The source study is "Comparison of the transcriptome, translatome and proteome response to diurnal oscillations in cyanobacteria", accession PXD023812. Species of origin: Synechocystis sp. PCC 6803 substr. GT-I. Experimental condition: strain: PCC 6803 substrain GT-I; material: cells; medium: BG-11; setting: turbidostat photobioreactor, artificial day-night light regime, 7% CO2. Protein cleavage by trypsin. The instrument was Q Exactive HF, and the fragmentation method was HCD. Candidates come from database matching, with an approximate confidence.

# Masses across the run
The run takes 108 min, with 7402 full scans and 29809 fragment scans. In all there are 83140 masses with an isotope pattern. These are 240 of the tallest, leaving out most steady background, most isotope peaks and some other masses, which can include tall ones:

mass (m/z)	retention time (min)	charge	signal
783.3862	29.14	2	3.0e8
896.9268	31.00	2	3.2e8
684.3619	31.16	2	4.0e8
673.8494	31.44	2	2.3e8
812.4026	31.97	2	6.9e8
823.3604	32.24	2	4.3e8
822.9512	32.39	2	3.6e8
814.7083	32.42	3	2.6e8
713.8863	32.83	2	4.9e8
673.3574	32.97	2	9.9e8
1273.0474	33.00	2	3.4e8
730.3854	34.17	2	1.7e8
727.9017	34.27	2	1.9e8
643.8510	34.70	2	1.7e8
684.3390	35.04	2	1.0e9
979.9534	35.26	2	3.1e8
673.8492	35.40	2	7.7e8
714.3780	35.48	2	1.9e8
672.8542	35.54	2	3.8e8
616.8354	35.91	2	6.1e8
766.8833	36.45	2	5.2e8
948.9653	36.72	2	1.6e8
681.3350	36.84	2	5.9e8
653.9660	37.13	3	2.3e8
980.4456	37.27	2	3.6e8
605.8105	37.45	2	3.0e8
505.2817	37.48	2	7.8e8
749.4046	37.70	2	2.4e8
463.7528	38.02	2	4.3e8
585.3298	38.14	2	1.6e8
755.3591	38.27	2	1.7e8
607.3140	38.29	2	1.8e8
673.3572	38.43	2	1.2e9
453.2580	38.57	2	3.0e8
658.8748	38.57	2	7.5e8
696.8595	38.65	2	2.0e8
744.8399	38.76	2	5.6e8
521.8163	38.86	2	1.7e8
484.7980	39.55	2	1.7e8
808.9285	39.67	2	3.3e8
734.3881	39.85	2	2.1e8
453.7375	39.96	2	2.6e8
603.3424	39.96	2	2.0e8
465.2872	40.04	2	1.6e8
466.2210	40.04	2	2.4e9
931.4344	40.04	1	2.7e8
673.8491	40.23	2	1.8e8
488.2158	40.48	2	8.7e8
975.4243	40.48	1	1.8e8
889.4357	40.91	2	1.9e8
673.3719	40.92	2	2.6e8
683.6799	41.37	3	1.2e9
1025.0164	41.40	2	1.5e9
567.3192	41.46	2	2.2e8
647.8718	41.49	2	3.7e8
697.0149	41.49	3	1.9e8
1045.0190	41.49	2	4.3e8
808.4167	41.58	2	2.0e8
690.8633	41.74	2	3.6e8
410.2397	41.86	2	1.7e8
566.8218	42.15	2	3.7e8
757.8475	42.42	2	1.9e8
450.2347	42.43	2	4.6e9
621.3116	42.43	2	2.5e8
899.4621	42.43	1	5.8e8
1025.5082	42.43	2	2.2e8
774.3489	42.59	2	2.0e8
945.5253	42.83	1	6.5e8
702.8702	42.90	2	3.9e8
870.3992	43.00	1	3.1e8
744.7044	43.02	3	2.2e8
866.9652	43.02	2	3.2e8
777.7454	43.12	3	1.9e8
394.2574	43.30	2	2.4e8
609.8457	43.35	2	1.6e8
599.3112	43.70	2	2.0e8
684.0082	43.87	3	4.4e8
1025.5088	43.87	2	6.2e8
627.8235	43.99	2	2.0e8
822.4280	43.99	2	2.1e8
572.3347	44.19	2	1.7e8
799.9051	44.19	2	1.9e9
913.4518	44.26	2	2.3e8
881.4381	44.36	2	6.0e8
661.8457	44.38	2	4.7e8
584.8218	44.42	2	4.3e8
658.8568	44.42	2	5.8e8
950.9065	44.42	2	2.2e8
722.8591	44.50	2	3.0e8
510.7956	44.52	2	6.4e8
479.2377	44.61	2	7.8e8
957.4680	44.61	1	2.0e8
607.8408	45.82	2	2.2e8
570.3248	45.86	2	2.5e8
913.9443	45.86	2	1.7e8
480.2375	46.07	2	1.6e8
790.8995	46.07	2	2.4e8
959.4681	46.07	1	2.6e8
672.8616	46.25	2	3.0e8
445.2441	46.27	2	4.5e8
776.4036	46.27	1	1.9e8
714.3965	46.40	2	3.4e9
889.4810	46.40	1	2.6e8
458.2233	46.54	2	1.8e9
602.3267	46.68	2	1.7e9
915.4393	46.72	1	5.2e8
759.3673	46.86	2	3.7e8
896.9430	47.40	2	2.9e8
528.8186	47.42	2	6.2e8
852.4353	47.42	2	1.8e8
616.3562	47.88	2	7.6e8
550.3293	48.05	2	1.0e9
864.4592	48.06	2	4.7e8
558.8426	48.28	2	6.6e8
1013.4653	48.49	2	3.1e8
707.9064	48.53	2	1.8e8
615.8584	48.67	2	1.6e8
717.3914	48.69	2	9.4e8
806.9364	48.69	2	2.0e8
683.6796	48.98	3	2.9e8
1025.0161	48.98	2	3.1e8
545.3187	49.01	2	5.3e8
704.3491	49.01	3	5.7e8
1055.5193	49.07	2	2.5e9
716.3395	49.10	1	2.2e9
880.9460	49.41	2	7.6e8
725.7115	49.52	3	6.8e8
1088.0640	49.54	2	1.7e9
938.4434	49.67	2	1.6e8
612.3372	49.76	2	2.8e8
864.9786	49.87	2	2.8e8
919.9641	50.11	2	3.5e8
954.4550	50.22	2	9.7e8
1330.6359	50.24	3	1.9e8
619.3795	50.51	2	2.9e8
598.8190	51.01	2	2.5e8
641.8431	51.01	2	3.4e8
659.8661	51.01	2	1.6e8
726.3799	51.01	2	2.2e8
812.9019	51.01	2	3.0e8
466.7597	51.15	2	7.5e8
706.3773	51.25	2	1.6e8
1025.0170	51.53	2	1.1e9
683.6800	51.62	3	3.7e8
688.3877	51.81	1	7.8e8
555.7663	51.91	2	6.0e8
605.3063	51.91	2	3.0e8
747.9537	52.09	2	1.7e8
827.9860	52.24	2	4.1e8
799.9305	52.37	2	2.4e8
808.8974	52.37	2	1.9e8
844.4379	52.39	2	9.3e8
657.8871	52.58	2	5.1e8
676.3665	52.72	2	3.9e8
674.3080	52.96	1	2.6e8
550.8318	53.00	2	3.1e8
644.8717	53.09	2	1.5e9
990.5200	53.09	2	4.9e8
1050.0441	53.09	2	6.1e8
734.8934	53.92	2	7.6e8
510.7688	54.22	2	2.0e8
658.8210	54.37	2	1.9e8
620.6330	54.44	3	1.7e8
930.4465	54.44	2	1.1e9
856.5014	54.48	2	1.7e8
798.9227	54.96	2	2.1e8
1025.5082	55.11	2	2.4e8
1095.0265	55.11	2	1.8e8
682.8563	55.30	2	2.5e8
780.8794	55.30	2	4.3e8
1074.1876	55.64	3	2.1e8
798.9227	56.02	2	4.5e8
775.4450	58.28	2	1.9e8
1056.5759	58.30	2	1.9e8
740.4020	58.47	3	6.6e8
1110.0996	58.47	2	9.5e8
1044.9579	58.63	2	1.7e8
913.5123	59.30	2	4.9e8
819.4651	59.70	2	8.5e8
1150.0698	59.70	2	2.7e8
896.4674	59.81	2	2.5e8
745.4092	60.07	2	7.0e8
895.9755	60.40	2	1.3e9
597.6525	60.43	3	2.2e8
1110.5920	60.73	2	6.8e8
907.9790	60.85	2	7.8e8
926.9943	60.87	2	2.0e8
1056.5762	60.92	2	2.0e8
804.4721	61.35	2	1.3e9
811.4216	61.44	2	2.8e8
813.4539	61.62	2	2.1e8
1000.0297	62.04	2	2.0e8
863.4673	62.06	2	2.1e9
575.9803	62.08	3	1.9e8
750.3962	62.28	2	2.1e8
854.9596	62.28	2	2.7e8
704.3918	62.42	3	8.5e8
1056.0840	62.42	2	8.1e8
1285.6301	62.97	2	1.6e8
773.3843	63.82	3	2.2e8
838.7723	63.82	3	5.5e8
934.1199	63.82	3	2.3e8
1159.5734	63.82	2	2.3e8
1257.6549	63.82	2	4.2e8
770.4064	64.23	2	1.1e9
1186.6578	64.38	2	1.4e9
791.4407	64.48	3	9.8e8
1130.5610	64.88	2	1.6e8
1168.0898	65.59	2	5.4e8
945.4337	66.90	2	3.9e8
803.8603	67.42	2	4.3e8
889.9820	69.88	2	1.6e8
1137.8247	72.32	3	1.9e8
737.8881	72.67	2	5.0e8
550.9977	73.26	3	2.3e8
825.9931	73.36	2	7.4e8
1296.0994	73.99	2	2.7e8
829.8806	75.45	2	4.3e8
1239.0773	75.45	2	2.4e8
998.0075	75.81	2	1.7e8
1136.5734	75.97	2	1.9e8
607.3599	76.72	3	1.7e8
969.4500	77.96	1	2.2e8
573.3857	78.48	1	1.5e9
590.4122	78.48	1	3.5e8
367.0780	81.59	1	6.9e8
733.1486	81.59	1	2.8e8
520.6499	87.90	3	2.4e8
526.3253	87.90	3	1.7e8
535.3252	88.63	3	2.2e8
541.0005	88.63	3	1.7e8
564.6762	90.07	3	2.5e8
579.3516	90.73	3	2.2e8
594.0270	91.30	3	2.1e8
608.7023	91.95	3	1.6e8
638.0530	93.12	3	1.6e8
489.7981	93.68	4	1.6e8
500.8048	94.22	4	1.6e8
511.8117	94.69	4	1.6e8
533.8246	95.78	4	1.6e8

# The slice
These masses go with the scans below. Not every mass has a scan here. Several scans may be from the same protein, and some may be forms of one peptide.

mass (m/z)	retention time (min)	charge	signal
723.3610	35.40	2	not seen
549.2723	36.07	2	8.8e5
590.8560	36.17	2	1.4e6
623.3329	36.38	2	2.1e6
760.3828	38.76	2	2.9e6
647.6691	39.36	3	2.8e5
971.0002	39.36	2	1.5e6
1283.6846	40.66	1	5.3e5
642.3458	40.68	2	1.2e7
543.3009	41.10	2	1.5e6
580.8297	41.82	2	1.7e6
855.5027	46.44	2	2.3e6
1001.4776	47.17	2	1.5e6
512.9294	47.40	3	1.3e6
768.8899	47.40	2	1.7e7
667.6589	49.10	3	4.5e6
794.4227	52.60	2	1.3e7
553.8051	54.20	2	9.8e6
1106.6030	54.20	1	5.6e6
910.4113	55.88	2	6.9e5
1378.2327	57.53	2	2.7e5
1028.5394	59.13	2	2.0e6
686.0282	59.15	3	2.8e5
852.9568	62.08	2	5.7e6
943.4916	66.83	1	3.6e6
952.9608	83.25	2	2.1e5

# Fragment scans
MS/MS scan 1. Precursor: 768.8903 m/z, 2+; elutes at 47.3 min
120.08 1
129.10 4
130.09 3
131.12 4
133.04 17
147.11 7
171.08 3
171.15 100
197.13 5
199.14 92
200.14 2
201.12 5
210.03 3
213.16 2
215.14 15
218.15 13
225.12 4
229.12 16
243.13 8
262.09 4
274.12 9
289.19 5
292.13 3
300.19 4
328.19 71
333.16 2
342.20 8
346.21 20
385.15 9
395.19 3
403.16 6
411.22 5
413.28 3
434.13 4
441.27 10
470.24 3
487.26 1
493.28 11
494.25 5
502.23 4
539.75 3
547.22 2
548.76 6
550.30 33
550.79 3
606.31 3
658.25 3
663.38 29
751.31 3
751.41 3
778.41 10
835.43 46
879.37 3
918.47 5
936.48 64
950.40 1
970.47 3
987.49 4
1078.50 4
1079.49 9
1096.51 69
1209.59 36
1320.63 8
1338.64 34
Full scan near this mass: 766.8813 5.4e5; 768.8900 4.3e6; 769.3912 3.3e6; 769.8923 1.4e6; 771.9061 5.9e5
What each peak is: 147.11 y1+, 218.15 y2+, 289.19 y3+, 346.21 y4+, 493.28 y5+, 550.30 y6+, 663.38 y7+, 778.41 y8+, 835.43 y9+, 936.48 y10+, 1096.51 y11+, 548.76 y11++, 1209.59 y12+, 1338.64 y13+, 199.14 b2+, 328.19 b3+, 441.27 b4+, 987.49 b9+, 129.10 y1-H2O+, 130.09 y1-NH3+, 200.14 y2-H2O+, 201.12 y2-NH3+, 918.47 y10-H2O+, 1078.50 y11-H2O+, 1079.49 y11-NH3+, 539.75 y11-H2O++, 1320.63 y13-H2O+, 171.15 a2+, 300.19 a3+, 413.28 a4+, 215.14 EL-CO internal, 225.12 EL-H2O internal, 229.12 VE internal, 243.13 EL internal, 262.09 C[+57.0215]T internal, 274.12 LC[+57.0215] internal, 333.16 GFGA internal, 342.20 VEL internal, 385.15 ELC[+57.0215]-H2O internal, 403.16 ELC[+57.0215] internal, 434.13 C[+57.0215]TGD internal, 502.23 VELC[+57.0215] internal, 120.08 immonium F, 133.04 immonium C(cam)
Call: VVELC[+57.0215]TGDLGFGAAK, probability 0.99
Source protein: Serine--tRNA ligase (serS, P73201)

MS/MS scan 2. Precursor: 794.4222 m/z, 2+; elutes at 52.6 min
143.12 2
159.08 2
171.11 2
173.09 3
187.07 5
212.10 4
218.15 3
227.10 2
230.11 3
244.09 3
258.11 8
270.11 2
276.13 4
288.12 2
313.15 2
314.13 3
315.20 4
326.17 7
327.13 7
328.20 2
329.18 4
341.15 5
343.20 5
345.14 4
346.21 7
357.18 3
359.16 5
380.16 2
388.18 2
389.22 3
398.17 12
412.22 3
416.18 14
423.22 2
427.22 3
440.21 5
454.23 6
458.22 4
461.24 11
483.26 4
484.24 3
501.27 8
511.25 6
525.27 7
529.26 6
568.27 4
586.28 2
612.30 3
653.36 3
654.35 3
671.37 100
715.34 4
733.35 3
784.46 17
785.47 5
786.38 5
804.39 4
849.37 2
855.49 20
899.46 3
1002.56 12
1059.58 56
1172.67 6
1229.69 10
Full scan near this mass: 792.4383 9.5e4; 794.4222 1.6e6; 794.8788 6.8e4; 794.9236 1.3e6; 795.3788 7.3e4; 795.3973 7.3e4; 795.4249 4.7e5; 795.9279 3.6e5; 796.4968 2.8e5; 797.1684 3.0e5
What each peak is: 218.15 y2+, 346.21 y3+, 461.24 y4+, 671.37 y6+, 784.46 y7+, 855.49 y8+, 1002.56 y9+, 1059.58 y10+, 1172.67 y11+, 1229.69 y12+, 187.07 b2+, 258.11 b3+, 359.16 b4+, 416.18 b5+, 529.26 b6+, 586.28 b7+, 733.35 b8+, 804.39 b9+, 328.20 y3-H2O+, 329.18 y3-NH3+, 653.36 y6-H2O+, 654.35 y6-NH3+, 341.15 b4-H2O+, 398.17 b5-H2O+, 511.25 b6-H2O+, 568.27 b7-H2O+, 715.34 b8-H2O+, 786.38 b9-H2O+, 899.46 b10-H2O+, 159.08 a2+, 230.11 a3+, 388.18 a5+, 501.27 a6+, 143.12 GI-CO internal, 171.11 GI internal, 173.09 AT internal, 244.09 DQ internal, 270.11 DAT-H2O internal, 276.13 GFA internal, 288.12 DAT internal, 326.17 PID internal, 343.20 ATGI internal, 345.14 DATG internal, 357.18 IDQ internal, 389.22 IGFA internal, 454.23 PIDQ internal, 525.27 PIDQA internal
Call: ADATGIGFAIPIDQAK, probability 0.99
Source protein: Putative serine protease HhoA (hhoA, P72780)

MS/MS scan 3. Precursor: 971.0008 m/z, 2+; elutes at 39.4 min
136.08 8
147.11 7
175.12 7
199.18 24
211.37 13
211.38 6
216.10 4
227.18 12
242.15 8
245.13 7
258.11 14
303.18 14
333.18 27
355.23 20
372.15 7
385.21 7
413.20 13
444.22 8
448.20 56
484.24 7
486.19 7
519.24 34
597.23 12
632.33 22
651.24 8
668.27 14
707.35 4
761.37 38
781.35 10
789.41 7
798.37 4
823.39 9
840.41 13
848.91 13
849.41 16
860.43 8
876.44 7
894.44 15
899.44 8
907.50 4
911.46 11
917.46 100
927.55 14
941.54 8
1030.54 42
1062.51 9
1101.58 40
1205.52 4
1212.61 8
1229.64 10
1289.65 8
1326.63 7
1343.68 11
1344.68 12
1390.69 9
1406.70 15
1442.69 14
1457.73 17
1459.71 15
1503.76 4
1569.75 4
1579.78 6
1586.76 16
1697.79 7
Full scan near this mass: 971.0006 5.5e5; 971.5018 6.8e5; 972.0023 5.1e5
What each peak is: 147.11 y1+, 333.18 y3+, 448.20 y4+, 519.24 y5+, 632.33 y6+, 761.37 y7+, 860.43 y8+, 917.46 y9+, 1030.54 y10+, 1101.58 y11+, 1229.64 y12+, 1343.68 y13+, 1457.73 y14+, 1586.76 y15+, 227.18 b2+, 355.23 b3+, 911.46 b8+, 899.44 y9-H2O+, 1212.61 y12-NH3+, 1569.75 y15-NH3+, 1697.79 y16-NH3+, 848.91 y16-H2O++, 849.41 y16-NH3++, 823.39 b7-NH3+, 894.44 b8-NH3+, 199.18 a2+, 242.15 IQ internal, 258.11 QE internal, 372.15 QEN internal, 486.19 QENN internal, 1344.68 y13+ isotope
Call: IIQENNQAIGVELAN[+0.9840]GEK, probability 0.99
Source protein: prolycopene isomerase (sll0033, Q55455)

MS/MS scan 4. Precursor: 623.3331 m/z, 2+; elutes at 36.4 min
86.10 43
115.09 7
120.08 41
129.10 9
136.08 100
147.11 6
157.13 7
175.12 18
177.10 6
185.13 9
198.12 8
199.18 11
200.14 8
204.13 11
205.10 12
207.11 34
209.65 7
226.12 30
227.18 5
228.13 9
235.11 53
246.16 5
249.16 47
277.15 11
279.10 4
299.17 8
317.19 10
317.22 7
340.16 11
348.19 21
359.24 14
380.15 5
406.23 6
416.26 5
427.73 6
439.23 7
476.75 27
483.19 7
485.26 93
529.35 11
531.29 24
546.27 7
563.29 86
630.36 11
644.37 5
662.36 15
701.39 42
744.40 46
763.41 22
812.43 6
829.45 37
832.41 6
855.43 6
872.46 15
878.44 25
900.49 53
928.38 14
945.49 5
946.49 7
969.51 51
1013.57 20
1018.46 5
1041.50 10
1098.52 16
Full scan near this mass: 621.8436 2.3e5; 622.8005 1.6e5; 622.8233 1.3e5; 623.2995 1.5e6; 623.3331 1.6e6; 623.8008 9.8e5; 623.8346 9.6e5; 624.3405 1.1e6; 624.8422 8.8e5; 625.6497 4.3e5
What each peak is: 175.12 y1+, 246.16 y2+, 359.24 y3+, 531.29 y5+, 630.36 y6+, 744.40 y7+, 872.46 y8+, 969.51 y9+, 485.26 y9++, 277.15 b2+, 855.43 y8-NH3+, 427.73 y8-H2O++, 476.75 y9-NH3++, 249.16 a2+, 157.13 IA-CO internal, 185.13 IA internal, 198.12 PQ-CO internal, 226.12 PQ internal, 340.16 PQN internal, 439.23 PQNV internal, 86.10 immonium L/I, 136.08 immonium Y
Call: YLPQNVGDIAR, probability 0.99
Source protein: prolycopene isomerase (sll0033, Q55455)

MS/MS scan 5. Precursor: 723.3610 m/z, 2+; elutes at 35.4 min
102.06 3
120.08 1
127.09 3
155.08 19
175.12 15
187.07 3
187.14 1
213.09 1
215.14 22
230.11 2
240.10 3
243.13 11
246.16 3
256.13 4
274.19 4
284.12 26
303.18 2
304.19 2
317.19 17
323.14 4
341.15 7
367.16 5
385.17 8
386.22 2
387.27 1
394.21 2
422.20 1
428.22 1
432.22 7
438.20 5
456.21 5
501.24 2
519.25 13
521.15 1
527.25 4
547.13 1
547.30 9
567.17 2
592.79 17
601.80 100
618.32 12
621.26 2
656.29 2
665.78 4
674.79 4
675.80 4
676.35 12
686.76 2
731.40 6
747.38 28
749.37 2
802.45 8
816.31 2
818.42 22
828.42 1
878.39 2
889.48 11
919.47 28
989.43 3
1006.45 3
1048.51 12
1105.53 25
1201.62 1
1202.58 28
What each peak is: 175.12 y1+, 274.19 y2+, 387.27 y3+, 547.30 y4+, 676.35 y5+, 747.38 y6+, 818.42 y7+, 919.47 y8+, 1048.51 y9+, 1105.53 y10+, 1202.58 y11+, 601.80 y11++, 243.13 b2+, 592.79 y11-H2O++, 215.14 a2+, 127.09 PG-CO internal, 155.08 PG internal, 187.07 GE internal, 284.12 EPG internal, 385.17 PGET internal, 456.21 PGETA internal, 527.25 PGETAA internal, 102.06 immonium E
Call: LEPGETAAEC[+57.0215]IVR isolated at M+1, probability 0.99
Source protein: 8-oxo-dGTP diphosphatase (mutT, P72658)

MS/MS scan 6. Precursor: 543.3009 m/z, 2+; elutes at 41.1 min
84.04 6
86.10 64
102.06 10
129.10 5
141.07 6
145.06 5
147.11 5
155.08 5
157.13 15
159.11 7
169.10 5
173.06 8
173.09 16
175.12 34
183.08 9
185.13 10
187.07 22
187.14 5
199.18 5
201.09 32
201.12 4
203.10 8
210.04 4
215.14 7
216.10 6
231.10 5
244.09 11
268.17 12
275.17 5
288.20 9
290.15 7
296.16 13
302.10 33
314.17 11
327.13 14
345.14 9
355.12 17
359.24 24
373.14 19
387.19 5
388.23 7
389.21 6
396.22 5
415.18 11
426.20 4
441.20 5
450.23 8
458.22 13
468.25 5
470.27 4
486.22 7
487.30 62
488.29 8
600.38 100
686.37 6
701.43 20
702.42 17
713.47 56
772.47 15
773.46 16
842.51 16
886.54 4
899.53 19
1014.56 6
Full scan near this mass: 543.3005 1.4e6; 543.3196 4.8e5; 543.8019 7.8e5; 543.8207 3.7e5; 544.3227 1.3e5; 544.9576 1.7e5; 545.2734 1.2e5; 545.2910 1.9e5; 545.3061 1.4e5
What each peak is: 175.12 y1+, 288.20 y2+, 359.24 y3+, 487.30 y4+, 600.38 y5+, 713.47 y6+, 842.51 y7+, 899.53 y8+, 1014.56 y9+, 187.07 b2+, 244.09 b3+, 373.14 b4+, 486.22 b5+, 470.27 y4-NH3+, 355.12 b4-H2O+, 216.10 a3+, 345.14 a4+, 458.22 a5+, 145.06 N[+0.9840]G-CO internal, 157.13 AL-CO internal, 173.06 N[+0.9840]G internal, 185.13 AL internal, 302.10 N[+0.9840]GE internal, 415.18 N[+0.9840]GEI internal, 84.04 immonium E-H2O, 86.10 immonium L/I, 102.06 immonium E
Call: AN[+0.9840]GEIIQALR, probability 0.99
Source protein: 8-oxo-dGTP diphosphatase (mutT, P72658)

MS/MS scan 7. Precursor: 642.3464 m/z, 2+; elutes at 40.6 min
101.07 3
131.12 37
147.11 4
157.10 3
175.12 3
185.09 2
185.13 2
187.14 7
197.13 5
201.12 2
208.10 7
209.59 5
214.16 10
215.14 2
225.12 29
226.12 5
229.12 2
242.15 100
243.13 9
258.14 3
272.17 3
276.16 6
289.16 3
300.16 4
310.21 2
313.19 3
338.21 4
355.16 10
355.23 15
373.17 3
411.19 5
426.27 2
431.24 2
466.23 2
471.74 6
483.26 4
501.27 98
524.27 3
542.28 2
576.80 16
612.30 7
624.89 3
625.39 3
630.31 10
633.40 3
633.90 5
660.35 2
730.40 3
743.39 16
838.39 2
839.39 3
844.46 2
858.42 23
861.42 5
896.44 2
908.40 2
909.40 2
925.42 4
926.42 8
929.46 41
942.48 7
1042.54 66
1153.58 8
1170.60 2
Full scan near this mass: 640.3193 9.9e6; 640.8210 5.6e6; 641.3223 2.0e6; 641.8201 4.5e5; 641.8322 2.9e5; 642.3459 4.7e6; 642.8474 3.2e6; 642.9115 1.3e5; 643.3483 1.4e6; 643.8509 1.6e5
What each peak is: 147.11 y1+, 276.16 y2+, 501.27 y4+, 630.31 y5+, 743.39 y6+, 858.42 y7+, 929.46 y8+, 1042.54 y9+, 1170.60 y10+, 242.15 b2+, 355.23 b3+, 426.27 b4+, 258.14 y2-H2O+, 483.26 y4-H2O+, 612.30 y5-H2O+, 1153.58 y10-NH3+, 576.80 y10-H2O++, 225.12 b2-NH3+, 338.21 b3-NH3+, 524.27 b5-NH3+, 214.16 a2+, 185.13 LA internal, 201.12 DL-CO internal, 215.14 LE-CO internal, 226.12 PQ internal, 229.12 DL internal, 243.13 LE internal, 300.16 LAD internal, 313.19 QLA internal, 355.16 EPQ internal, 101.07 immonium Q
Call: IQLADLEPQEK, probability 0.99
Source protein: Serine--tRNA ligase (serS, P73201)

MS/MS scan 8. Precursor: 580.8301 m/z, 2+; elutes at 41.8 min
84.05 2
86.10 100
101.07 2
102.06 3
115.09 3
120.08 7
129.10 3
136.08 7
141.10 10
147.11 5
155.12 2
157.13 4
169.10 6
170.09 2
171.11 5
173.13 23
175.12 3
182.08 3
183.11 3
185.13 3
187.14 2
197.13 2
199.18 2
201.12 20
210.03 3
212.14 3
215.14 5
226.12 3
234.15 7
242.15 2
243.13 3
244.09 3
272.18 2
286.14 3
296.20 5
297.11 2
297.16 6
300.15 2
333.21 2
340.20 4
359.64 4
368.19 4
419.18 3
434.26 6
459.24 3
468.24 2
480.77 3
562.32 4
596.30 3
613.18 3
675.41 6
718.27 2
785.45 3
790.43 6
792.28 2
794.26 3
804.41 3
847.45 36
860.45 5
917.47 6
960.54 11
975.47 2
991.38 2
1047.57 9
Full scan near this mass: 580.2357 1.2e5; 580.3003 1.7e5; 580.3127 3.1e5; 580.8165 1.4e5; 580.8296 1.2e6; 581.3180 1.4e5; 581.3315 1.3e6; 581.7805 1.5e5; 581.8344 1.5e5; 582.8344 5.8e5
What each peak is: 147.11 y1+, 234.15 y2+, 333.21 y3+, 434.26 y4+, 562.32 y5+, 675.41 y6+, 790.43 y7+, 847.45 y8+, 960.54 y9+, 480.77 y9++, 1047.57 y10+, 201.12 b2+, 129.10 y1-H2O+, 183.11 b2-H2O+, 296.20 b3-H2O+, 468.24 b5-H2O+, 173.13 a2+, 171.11 IG internal, 242.15 LQ internal, 286.14 IGD internal, 84.05 immonium Q-NH3, 86.10 immonium L/I, 101.07 immonium Q
Call: LSIGDLQTVSK, probability 0.99
Source protein: Helicase of the snf2/rad54 family (sll1366, P74552)

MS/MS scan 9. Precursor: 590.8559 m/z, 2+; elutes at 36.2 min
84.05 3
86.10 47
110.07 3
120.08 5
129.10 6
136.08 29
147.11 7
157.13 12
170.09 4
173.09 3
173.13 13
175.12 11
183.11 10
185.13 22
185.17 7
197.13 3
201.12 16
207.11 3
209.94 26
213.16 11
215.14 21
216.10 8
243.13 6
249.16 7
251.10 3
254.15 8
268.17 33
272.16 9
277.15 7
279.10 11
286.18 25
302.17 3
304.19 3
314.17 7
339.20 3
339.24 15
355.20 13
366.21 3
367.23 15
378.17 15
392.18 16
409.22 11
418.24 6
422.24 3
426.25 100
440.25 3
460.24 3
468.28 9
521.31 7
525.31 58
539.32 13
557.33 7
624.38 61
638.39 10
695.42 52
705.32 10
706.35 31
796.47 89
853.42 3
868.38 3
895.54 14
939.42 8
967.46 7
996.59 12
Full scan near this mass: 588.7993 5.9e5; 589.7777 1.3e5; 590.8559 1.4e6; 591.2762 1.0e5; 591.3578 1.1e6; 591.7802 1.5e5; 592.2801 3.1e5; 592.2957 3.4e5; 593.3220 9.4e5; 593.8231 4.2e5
What each peak is: 175.12 y1+, 426.25 y4+, 525.31 y5+, 624.38 y6+, 695.42 y7+, 796.47 y8+, 895.54 y9+, 996.59 y10+, 185.13 b2+, 286.18 b3+, 557.33 b6+, 409.22 y4-NH3+, 268.17 b3-H2O+, 367.23 b4-H2O+, 468.28 b5-H2O+, 539.32 b6-H2O+, 638.39 b7-H2O+, 157.13 a2+, 173.09 AT internal, 173.13 TV-CO internal, 183.11 TV-H2O internal, 197.13 VP internal, 201.12 TV internal, 254.15 ATV-H2O internal, 272.16 ATV internal, 302.17 TVT internal, 86.10 immonium L/I
Call: LATVTAVVPPGR, probability 0.99
Source protein: Alpha-D-glucose-1-phosphate cytidylyltransferase (rfbF, P72885)

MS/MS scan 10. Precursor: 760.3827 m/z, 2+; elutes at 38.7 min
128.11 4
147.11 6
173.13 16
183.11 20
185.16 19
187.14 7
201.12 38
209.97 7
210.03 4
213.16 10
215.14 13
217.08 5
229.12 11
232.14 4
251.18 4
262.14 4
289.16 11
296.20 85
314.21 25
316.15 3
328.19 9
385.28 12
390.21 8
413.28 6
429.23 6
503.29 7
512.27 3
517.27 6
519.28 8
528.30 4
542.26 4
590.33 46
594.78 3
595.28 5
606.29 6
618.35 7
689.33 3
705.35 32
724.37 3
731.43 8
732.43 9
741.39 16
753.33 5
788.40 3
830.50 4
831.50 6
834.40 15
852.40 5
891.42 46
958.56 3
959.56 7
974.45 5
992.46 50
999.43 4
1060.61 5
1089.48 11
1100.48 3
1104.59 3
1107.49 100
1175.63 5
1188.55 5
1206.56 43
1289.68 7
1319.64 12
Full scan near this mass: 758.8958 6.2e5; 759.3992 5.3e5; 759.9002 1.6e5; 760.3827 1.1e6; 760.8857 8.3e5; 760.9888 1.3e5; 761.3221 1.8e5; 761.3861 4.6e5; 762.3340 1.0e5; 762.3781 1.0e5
What each peak is: 232.14 y2+, 289.16 y3+, 390.21 y4+, 503.29 y5+, 590.33 y6+, 705.35 y7+, 834.40 y8+, 891.42 y9+, 992.46 y10+, 1107.49 y11+, 1206.56 y12+, 1319.64 y13+, 201.12 b2+, 314.21 b3+, 413.28 b4+, 528.30 b5+, 974.45 y10-H2O+, 1089.48 y11-H2O+, 1188.55 y12-H2O+, 594.78 y12-H2O++, 183.11 b2-H2O+, 296.20 b3-H2O+, 173.13 a2+, 385.28 a4+, 185.16 LV-CO internal, 187.14 TL-CO internal, 213.16 LV internal, 215.14 TL internal, 217.08 DT internal, 316.15 VDT internal, 328.19 LVD internal, 429.23 TLVD internal, 595.28 y12-H2O++ isotope
Call: VTLVDTGEN[+0.9840]SLTGGR, probability 0.99
Source protein: Alpha-D-glucose-1-phosphate cytidylyltransferase (rfbF, P72885)

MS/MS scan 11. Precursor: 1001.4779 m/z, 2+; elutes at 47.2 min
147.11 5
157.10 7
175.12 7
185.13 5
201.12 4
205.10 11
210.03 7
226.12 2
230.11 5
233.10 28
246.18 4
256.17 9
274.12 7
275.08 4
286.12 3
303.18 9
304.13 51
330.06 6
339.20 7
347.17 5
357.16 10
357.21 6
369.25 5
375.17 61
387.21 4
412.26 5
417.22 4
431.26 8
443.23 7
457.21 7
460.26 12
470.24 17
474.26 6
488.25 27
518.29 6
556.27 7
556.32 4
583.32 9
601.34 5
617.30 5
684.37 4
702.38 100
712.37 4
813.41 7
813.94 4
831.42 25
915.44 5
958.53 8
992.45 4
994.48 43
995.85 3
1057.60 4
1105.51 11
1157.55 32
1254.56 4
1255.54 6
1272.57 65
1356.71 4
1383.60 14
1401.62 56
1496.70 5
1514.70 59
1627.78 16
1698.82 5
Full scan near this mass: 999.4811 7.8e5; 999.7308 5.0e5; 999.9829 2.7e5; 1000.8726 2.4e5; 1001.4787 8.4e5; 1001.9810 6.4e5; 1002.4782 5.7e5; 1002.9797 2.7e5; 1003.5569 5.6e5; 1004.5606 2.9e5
What each peak is: 147.11 y1+, 246.18 y2+, 431.26 y4+, 518.29 y5+, 702.38 y7+, 831.42 y8+, 994.48 y9+, 1157.55 y10+, 1272.57 y11+, 1401.62 y12+, 1514.70 y13+, 1627.78 y14+, 1698.82 y15+, 233.10 b2+, 304.13 b3+, 375.17 b4+, 488.25 b5+, 601.34 b6+, 357.21 y3-NH3+, 684.37 y7-H2O+, 813.41 y8-H2O+, 1254.56 y11-H2O+, 1255.54 y11-NH3+, 1383.60 y12-H2O+, 1496.70 y13-H2O+, 286.12 b3-H2O+, 357.16 b4-H2O+, 470.24 b5-H2O+, 583.32 b6-H2O+, 712.37 b7-H2O+, 205.10 a2+, 347.17 a4+, 460.26 a5+, 185.13 AI internal, 256.17 AAI internal, 274.12 MAA internal, 369.25 AAIL internal, 387.21 MAAI internal, 457.21 PSSGQ internal, 556.27 PSSGQV internal
Call: TMAAILEN[+0.9840]YYEPSSGQVK, probability 0.99
Source protein: Serine--tRNA ligase (serS, P73201)

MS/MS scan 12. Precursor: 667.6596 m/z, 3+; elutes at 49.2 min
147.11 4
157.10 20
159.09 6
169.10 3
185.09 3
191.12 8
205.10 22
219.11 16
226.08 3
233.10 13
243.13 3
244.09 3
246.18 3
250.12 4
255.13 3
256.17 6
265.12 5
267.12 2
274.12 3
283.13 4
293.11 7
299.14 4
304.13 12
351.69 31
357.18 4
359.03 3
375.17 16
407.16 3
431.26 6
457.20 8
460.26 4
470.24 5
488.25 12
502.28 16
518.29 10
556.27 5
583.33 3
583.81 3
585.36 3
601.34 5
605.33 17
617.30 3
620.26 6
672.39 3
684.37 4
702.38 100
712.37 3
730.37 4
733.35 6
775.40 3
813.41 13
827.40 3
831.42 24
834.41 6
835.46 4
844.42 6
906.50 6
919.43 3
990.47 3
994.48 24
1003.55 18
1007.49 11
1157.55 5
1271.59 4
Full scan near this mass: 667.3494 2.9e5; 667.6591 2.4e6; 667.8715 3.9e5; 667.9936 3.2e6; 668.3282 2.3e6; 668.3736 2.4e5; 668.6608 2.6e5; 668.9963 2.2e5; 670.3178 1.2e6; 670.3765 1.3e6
Compared with scan 11, the neutral mass is about 0.98 Da lighter. The peaks in common include that scan's y1+, y2+, y4+, y5+, y7+, y8+, y9+ and y10+. Shifted by that mass: that scan's y11+ to 1271.59.
What each peak is: 147.11 y1+, 246.18 y2+, 431.26 y4+, 518.29 y5+, 605.33 y6+, 702.38 y7+, 351.69 y7++, 831.42 y8+, 994.48 y9+, 1157.55 y10+, 1271.59 y11+, 233.10 b2+, 304.13 b3+, 375.17 b4+, 488.25 b5+, 601.34 b6+, 844.42 b8+, 1007.49 b9+, 684.37 y7-H2O+, 813.41 y8-H2O+, 470.24 b5-H2O+, 583.33 b6-H2O+, 712.37 b7-H2O+, 827.40 b8-NH3+, 990.47 b9-NH3+, 205.10 a2+, 460.26 a5+, 157.10 PS-CO internal, 185.09 PS internal, 226.08 EN-H2O internal, 243.13 LE internal, 244.09 EN internal, 256.17 AAI internal, 265.12 YE-CO internal, 274.12 MAA internal, 293.11 YE internal, 357.18 LEN internal, 407.16 ENY internal, 457.20 PSSGQ internal, 556.27 PSSGQV internal
Call: TMAAILENYYEPSSGQVK, probability 0.99
Source protein: Serine--tRNA ligase (serS, P73201)

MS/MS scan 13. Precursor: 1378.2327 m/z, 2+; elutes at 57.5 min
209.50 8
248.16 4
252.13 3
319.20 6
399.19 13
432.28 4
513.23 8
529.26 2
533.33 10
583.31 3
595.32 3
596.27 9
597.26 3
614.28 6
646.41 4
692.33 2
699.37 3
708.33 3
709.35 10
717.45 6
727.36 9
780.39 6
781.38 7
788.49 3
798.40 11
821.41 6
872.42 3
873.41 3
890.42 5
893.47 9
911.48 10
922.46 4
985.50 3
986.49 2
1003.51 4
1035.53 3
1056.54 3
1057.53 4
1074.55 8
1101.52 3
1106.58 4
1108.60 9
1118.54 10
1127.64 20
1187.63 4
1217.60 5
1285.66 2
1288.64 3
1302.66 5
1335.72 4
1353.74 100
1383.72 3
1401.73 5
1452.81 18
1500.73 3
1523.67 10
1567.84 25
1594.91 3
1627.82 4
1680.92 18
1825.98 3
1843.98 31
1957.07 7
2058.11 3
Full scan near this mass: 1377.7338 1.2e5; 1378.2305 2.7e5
What each peak is: 248.16 y2+, 319.20 y3+, 432.28 y4+, 533.33 y5+, 646.41 y6+, 717.45 y7+, 788.49 y8+, 1127.64 y11+, 1353.74 y13+, 1452.81 y14+, 1567.84 y15+, 1680.92 y16+, 1843.98 y17+, 1957.07 y18+, 2058.11 y19+, 583.31 b6+, 798.40 b8+, 911.48 b9+, 1074.55 b10+, 1187.63 b11+, 1302.66 b12+, 1401.73 b13+, 1627.82 b15+, 1335.72 y13-H2O+, 1825.98 y17-H2O+, 780.39 b8-H2O+, 781.38 b8-NH3+, 893.47 b9-H2O+, 1056.54 b10-H2O+, 1057.53 b10-NH3+, 1383.72 b13-H2O+, 399.19 PTAE internal, 513.23 PTAEN internal, 595.32 PNQAAI internal, 614.28 PTAENT internal
Call: AIPTAENTIYLDVPEPNQAAITLATK isolated at M+1, probability 0.99
Source protein: Sll1469 protein (sll1469, P73419)

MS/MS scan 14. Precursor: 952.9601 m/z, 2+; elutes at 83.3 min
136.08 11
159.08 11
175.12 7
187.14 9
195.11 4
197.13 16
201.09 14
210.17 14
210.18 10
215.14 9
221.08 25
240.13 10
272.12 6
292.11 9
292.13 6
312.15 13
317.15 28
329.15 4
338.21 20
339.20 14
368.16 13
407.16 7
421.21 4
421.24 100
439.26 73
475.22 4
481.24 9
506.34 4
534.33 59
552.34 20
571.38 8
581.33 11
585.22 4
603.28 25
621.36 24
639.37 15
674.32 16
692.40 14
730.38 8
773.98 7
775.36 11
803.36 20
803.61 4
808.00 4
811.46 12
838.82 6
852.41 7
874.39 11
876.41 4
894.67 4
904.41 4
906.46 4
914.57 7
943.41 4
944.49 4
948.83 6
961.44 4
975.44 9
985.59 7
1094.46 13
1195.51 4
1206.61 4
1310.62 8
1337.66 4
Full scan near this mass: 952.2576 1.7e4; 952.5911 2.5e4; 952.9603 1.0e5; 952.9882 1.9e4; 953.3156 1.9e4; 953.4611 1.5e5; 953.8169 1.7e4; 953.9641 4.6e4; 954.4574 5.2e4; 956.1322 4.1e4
What each peak is: 221.08 y2+, 292.11 y3+, 1094.46 y10+, 1195.51 y11+, 338.21 b3+, 439.26 b4+, 552.34 b5+, 639.37 b6+, 811.46 b8+, 421.24 b4-H2O+, 534.33 b5-H2O+, 621.36 b6-H2O+, 692.40 b7-H2O+, 197.13 a2+, 159.08 SA internal, 187.14 LT-CO internal, 201.09 AE internal, 215.14 LT internal, 272.12 AEA internal, 292.13 YQ internal, 312.15 PVD internal, 329.15 QAE internal, 407.16 DYQ internal, 475.22 PVDY internal, 603.28 PVDYQ internal, 674.32 PVDYQA internal, 136.08 immonium Y
Call: [-17.0265]-QLLTLSATPVDYQAEASD, probability 0.90
Source protein: Helicase of the snf2/rad54 family (sll1366, P74552)

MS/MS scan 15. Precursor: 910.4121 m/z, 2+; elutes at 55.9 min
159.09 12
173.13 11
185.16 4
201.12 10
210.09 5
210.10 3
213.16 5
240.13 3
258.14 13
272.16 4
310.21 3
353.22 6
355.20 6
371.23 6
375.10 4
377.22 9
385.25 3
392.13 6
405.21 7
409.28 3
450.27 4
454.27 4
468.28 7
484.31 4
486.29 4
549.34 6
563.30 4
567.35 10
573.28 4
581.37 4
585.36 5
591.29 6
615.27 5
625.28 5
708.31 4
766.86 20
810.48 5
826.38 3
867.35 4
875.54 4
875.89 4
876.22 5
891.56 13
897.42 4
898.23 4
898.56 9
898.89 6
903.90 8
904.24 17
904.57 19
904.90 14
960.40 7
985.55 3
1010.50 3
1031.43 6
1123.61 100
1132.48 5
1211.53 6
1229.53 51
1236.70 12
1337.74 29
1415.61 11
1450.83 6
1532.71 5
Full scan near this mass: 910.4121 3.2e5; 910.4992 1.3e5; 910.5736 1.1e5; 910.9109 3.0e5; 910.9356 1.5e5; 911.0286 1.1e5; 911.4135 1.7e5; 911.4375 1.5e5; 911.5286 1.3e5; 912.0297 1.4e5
What each peak is: 625.28 y5+, 960.40 y8+, 1031.43 y9+, 1132.48 y10+, 1229.53 y11+, 615.27 y11++, 1415.61 y12+, 708.31 y12++, 201.12 b2+, 258.14 b3+, 405.21 b4+, 591.29 b5+, 1211.53 y11-H2O+, 240.13 b3-H2O+, 573.28 b5-H2O+, 173.13 a2+, 377.22 a4+, 563.30 a5+, 159.09 immonium W
Call: TVGFWPTAGYDFDESK, probability 0.99
Source protein: Flavodoxin (isiB, P27319)
Another precursor seems to contribute: LVSAITLPDTPINTLPR (2+, m/z 911.03): 213.16 b2+, 371.23 b4+, 484.31 b5+, 585.36 b6+, 810.48 y7+, 1123.61 y10+, 1236.70 y11+, 1337.74 y12+, 1450.83 y13+

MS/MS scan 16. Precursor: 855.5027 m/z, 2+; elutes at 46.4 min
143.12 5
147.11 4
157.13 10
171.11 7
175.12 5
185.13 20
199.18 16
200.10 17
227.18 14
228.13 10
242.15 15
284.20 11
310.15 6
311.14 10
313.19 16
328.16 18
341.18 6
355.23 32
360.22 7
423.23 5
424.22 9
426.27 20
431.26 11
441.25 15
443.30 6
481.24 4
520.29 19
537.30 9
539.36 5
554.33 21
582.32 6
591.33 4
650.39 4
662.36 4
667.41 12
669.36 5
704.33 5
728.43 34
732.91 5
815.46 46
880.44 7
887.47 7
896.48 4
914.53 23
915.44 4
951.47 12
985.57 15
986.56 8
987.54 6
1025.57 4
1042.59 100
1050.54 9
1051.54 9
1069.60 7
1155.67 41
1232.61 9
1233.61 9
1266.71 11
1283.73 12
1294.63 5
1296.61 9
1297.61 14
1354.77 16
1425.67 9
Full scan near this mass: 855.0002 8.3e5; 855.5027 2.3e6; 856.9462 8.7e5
What each peak is: 147.11 y1+, 360.22 y3+, 431.26 y4+, 728.43 y7+, 815.46 y8+, 914.53 y9+, 985.57 y10+, 1042.59 y11+, 1155.67 y12+, 1283.73 y13+, 1354.77 y14+, 227.18 b2+, 355.23 b3+, 426.27 b4+, 554.33 b5+, 667.41 b6+, 1025.57 y11-NH3+, 1266.71 y13-NH3+, 732.91 y15-H2O++, 537.30 b5-NH3+, 650.39 b6-NH3+, 199.18 a2+, 143.12 IG-CO internal, 157.13 LA-CO internal, 171.11 IG internal, 185.13 LA internal, 200.10 QA internal, 228.13 GAV internal, 242.15 LQ internal, 313.19 LQA internal, 328.16 QAQ internal, 441.25 LQAQ internal, 582.32 PSLANV internal
Call: LLQAQIGAVSPSLANVK isolated at M+1, probability 0.99
Source protein: Helicase of the snf2/rad54 family (sll1366, P74552)

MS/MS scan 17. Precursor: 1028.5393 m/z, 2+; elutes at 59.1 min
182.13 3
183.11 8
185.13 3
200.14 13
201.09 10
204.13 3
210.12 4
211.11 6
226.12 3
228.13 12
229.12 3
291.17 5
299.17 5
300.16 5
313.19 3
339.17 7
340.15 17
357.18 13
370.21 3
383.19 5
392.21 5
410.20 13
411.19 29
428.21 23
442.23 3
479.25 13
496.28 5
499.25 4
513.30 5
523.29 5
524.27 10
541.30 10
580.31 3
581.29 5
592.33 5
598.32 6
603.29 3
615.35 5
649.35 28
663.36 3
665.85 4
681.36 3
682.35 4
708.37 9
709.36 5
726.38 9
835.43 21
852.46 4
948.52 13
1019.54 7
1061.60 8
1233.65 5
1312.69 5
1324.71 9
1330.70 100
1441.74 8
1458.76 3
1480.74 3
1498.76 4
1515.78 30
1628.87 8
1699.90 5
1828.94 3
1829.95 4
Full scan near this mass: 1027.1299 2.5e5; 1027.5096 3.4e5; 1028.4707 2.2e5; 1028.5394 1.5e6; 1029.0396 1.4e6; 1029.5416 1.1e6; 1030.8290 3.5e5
What each peak is: 204.13 y2+, 291.17 y3+, 392.21 y4+, 479.25 y5+, 592.33 y6+, 649.35 y7+, 835.43 y8+, 948.52 y9+, 1061.60 y10+, 1233.65 y12+, 1330.70 y13+, 665.85 y13++, 1458.76 y14+, 1515.78 y15+, 1628.87 y16+, 1699.90 y17+, 1828.94 y18+, 228.13 b2+, 357.18 b3+, 428.21 b4+, 541.30 b5+, 598.32 b6+, 726.38 b7+, 1312.69 y13-H2O+, 1441.74 y14-NH3+, 1498.76 y15-NH3+, 210.12 b2-H2O+, 211.11 b2-NH3+, 339.17 b3-H2O+, 340.15 b3-NH3+, 410.20 b4-H2O+, 411.19 b4-NH3+, 523.29 b5-H2O+, 524.27 b5-NH3+, 580.31 b6-H2O+, 581.29 b6-NH3+, 708.37 b7-H2O+, 200.14 a2+, 513.30 a5+, 1019.54 prec-H2O++, 185.13 AL internal, 201.09 EA internal, 226.12 QP internal, 229.12 VE internal, 299.17 LGQ internal, 300.16 VEA internal, 370.21 ALGQ internal, 383.19 PGDI internal, 496.28 PGDIL internal, 682.35 PGDILW internal, 1829.95 y18+ isotope
Call: QVEALGQPGDILWGLSTSGK, probability 0.99
Source protein: Phosphoheptose isomerase (gmhA, Q55797)

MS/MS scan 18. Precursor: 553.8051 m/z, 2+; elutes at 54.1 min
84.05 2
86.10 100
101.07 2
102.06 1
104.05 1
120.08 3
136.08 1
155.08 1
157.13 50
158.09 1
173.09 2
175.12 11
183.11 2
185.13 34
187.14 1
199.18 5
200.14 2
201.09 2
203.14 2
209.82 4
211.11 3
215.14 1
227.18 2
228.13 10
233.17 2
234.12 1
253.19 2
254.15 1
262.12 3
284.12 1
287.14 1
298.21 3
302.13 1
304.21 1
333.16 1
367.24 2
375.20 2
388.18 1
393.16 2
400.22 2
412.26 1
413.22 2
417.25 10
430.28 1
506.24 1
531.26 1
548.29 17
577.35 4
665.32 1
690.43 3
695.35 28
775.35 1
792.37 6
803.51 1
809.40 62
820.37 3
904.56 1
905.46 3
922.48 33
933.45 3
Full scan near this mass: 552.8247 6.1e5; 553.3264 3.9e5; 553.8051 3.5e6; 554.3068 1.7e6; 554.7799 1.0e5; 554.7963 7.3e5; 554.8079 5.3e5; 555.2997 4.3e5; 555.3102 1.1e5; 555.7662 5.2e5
What each peak is: 175.12 y1+, 417.25 y3+, 548.29 y4+, 695.35 y5+, 809.40 y6+, 922.48 y7+, 185.13 b2+, 298.21 b3+, 412.26 b4+, 158.09 y1-NH3+, 287.14 y2-NH3+, 400.22 y3-NH3+, 531.26 y4-NH3+, 792.37 y6-NH3+, 905.46 y7-NH3+, 157.13 a2+, 199.18 LI-CO internal, 200.14 IN-CO internal, 227.18 LI internal, 228.13 IN internal, 234.12 NF-CO internal, 262.12 NF internal, 375.20 INF internal, 393.16 NFM internal, 506.24 INFM internal, 84.05 immonium E-H2O, 86.10 immonium L/I, 102.06 immonium E, 104.05 immonium M, 120.08 immonium F
Call: ALINFMLER, probability 0.99
Source protein: Serine--tRNA ligase (serS, P73201)
Another precursor seems to contribute: AETLLFAALR (2+, m/z 552.82): 201.09 b2+, 302.13 b3+, 430.28 y4+, 577.35 y5+, 690.43 y6+, 803.51 y7+, 904.56 y8+

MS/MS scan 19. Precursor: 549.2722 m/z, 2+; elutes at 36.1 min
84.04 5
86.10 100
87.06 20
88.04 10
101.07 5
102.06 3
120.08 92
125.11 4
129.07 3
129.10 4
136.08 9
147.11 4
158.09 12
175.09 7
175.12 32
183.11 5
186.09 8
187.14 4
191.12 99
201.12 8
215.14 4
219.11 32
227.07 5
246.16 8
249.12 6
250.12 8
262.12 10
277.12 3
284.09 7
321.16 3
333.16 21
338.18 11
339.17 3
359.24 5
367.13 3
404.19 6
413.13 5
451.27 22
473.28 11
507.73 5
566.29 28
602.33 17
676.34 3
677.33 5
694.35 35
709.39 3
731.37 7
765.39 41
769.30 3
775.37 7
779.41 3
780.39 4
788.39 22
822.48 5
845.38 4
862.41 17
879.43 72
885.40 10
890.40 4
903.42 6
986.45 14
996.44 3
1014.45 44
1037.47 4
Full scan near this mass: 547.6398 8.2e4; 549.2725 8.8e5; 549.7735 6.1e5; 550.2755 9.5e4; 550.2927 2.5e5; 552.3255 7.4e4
What each peak is: 175.12 y1+, 338.18 y2+, 451.27 y3+, 566.29 y4+, 694.35 y5+, 765.39 y6+, 879.43 y7+, 219.11 b2+, 333.16 b3+, 404.19 b4+, 158.09 y1-NH3+, 321.16 y2-NH3+, 676.34 y5-H2O+, 677.33 y5-NH3+, 339.17 y5-NH3++, 862.41 y7-NH3+, 191.12 a2+, 186.09 NA internal, 262.12 FN internal, 84.04 immonium Q-NH3, 86.10 immonium L/I, 87.06 immonium N, 88.04 immonium D, 101.07 immonium Q, 120.08 immonium F, 136.08 immonium Y
Call: AFNAQDLYR, probability 0.99
Source protein: Putative RNA methyltransferase slr0064 (slr0064, Q55156)

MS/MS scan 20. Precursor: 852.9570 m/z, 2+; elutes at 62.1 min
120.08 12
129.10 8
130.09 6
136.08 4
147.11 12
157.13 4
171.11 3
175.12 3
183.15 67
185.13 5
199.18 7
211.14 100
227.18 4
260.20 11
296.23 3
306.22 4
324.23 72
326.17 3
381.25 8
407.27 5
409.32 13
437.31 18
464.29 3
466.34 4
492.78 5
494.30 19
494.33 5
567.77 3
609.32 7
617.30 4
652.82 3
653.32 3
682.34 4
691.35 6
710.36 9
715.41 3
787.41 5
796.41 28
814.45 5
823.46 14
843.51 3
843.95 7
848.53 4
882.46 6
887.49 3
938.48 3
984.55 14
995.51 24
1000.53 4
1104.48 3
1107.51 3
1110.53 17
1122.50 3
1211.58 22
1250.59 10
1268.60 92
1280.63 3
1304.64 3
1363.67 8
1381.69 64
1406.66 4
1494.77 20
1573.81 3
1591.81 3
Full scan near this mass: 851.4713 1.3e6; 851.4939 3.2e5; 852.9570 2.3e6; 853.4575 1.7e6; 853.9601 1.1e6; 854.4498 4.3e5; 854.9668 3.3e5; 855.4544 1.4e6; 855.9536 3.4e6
What each peak is: 147.11 y1+, 260.20 y2+, 407.27 y3+, 494.30 y4+, 609.32 y5+, 823.46 y7+, 938.48 y8+, 995.51 y9+, 1110.53 y10+, 1211.58 y11+, 1268.60 y12+, 1381.69 y13+, 691.35 y13++, 1494.77 y14+, 1591.81 y15+, 796.41 y15++, 211.14 b2+, 324.23 b3+, 437.31 b4+, 494.33 b5+, 882.46 b9+, 129.10 y1-H2O+, 130.09 y1-NH3+, 1250.59 y12-H2O+, 1363.67 y13-H2O+, 682.34 y13-H2O++, 1573.81 y15-H2O+, 787.41 y15-H2O++, 306.22 b3-H2O+, 1280.63 b13-H2O+, 183.15 a2+, 296.23 a3+, 409.32 a4+, 466.34 a5+, 843.95 prec-H2O++, 171.11 LG internal, 199.18 IL-CO internal, 227.18 IL internal, 381.25 PILG internal, 120.08 immonium F
Call: LPILGTDGDLTDSFLK, probability 0.99
Source protein: Slr1073 protein (slr1073, P72909)

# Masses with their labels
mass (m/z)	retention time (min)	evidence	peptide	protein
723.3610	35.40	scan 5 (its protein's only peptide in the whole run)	LEPGETAAEC[+57.0215]IVR isolated at M+1	mutT (rests on one peptide)
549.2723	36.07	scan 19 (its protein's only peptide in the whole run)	AFNAQDLYR	slr0064 (rests on one peptide)
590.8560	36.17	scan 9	LATVTAVVPPGR	rfbF
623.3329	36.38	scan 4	YLPQNVGDIAR	prolycopene isomerase (Q55455)
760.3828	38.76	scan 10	VTLVDTGEN[+0.9840]SLTGGR	rfbF
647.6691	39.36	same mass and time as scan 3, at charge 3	IIQENNQAIGVELAN[+0.9840]GEK	prolycopene isomerase (Q55455)
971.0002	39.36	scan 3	IIQENNQAIGVELAN[+0.9840]GEK	prolycopene isomerase (Q55455)
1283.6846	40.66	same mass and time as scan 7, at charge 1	IQLADLEPQEK	serS
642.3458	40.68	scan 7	IQLADLEPQEK	serS
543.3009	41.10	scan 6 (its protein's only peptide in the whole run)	AN[+0.9840]GEIIQALR	mutT (rests on one peptide)
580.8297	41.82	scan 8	LSIGDLQTVSK	Helicase of the snf2/rad54 family (P74552)
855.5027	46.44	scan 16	LLQAQIGAVSPSLANVK isolated at M+1	Helicase of the snf2/rad54 family (P74552)
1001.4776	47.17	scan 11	TMAAILEN[+0.9840]YYEPSSGQVK	serS
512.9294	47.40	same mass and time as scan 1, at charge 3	VVELC[+57.0215]TGDLGFGAAK	serS
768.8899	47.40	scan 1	VVELC[+57.0215]TGDLGFGAAK	serS
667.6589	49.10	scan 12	TMAAILENYYEPSSGQVK	serS
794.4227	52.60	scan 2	ADATGIGFAIPIDQAK	hhoA
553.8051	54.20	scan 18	ALINFMLER	serS
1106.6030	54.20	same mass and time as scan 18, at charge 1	ALINFMLER	serS
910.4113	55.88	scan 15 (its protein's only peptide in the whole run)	TVGFWPTAGYDFDESK	isiB (rests on one peptide)
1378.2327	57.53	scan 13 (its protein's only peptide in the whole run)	AIPTAENTIYLDVPEPNQAAITLATK isolated at M+1	Sll1469 protein (P73419) (rests on one peptide)
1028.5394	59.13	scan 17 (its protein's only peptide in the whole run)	QVEALGQPGDILWGLSTSGK	gmhA (rests on one peptide)
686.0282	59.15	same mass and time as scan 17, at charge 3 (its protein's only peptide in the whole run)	QVEALGQPGDILWGLSTSGK	gmhA (rests on one peptide)
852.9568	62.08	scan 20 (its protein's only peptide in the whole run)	LPILGTDGDLTDSFLK	Slr1073 protein (P72909) (rests on one peptide)
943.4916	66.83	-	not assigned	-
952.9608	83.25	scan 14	[-17.0265]-QLLTLSATPVDYQAEASD	Helicase of the snf2/rad54 family (P74552)

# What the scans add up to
- Scans 1, 7, 11, 12 and 18: 4 peptides of Serine--tRNA ligase (serS, P73201). These scans cover residues 87-97, 184-192, 326-340 and 399-416 of its 430 residues.
- Scans 3 and 4: 2 peptides of prolycopene isomerase (sll0033, Q55455). These scans cover residues 173-183 and 261-278 of its 501 residues.
- Scans 5 and 6: 2 peptides of 8-oxo-dGTP diphosphatase (mutT, P72658). These scans cover residues 44-56 and 122-131 of its 136 residues.
- Scans 8, 14 and 16: 3 peptides of Helicase of the snf2/rad54 family (sll1366, P74552). These scans cover residues 218-234, 509-519 and 1022-1039 of its 1039 residues.
- Scans 9 and 10: 2 peptides of Alpha-D-glucose-1-phosphate cytidylyltransferase (rfbF, P72885). These scans cover residues 95-109 and 149-160 of its 256 residues.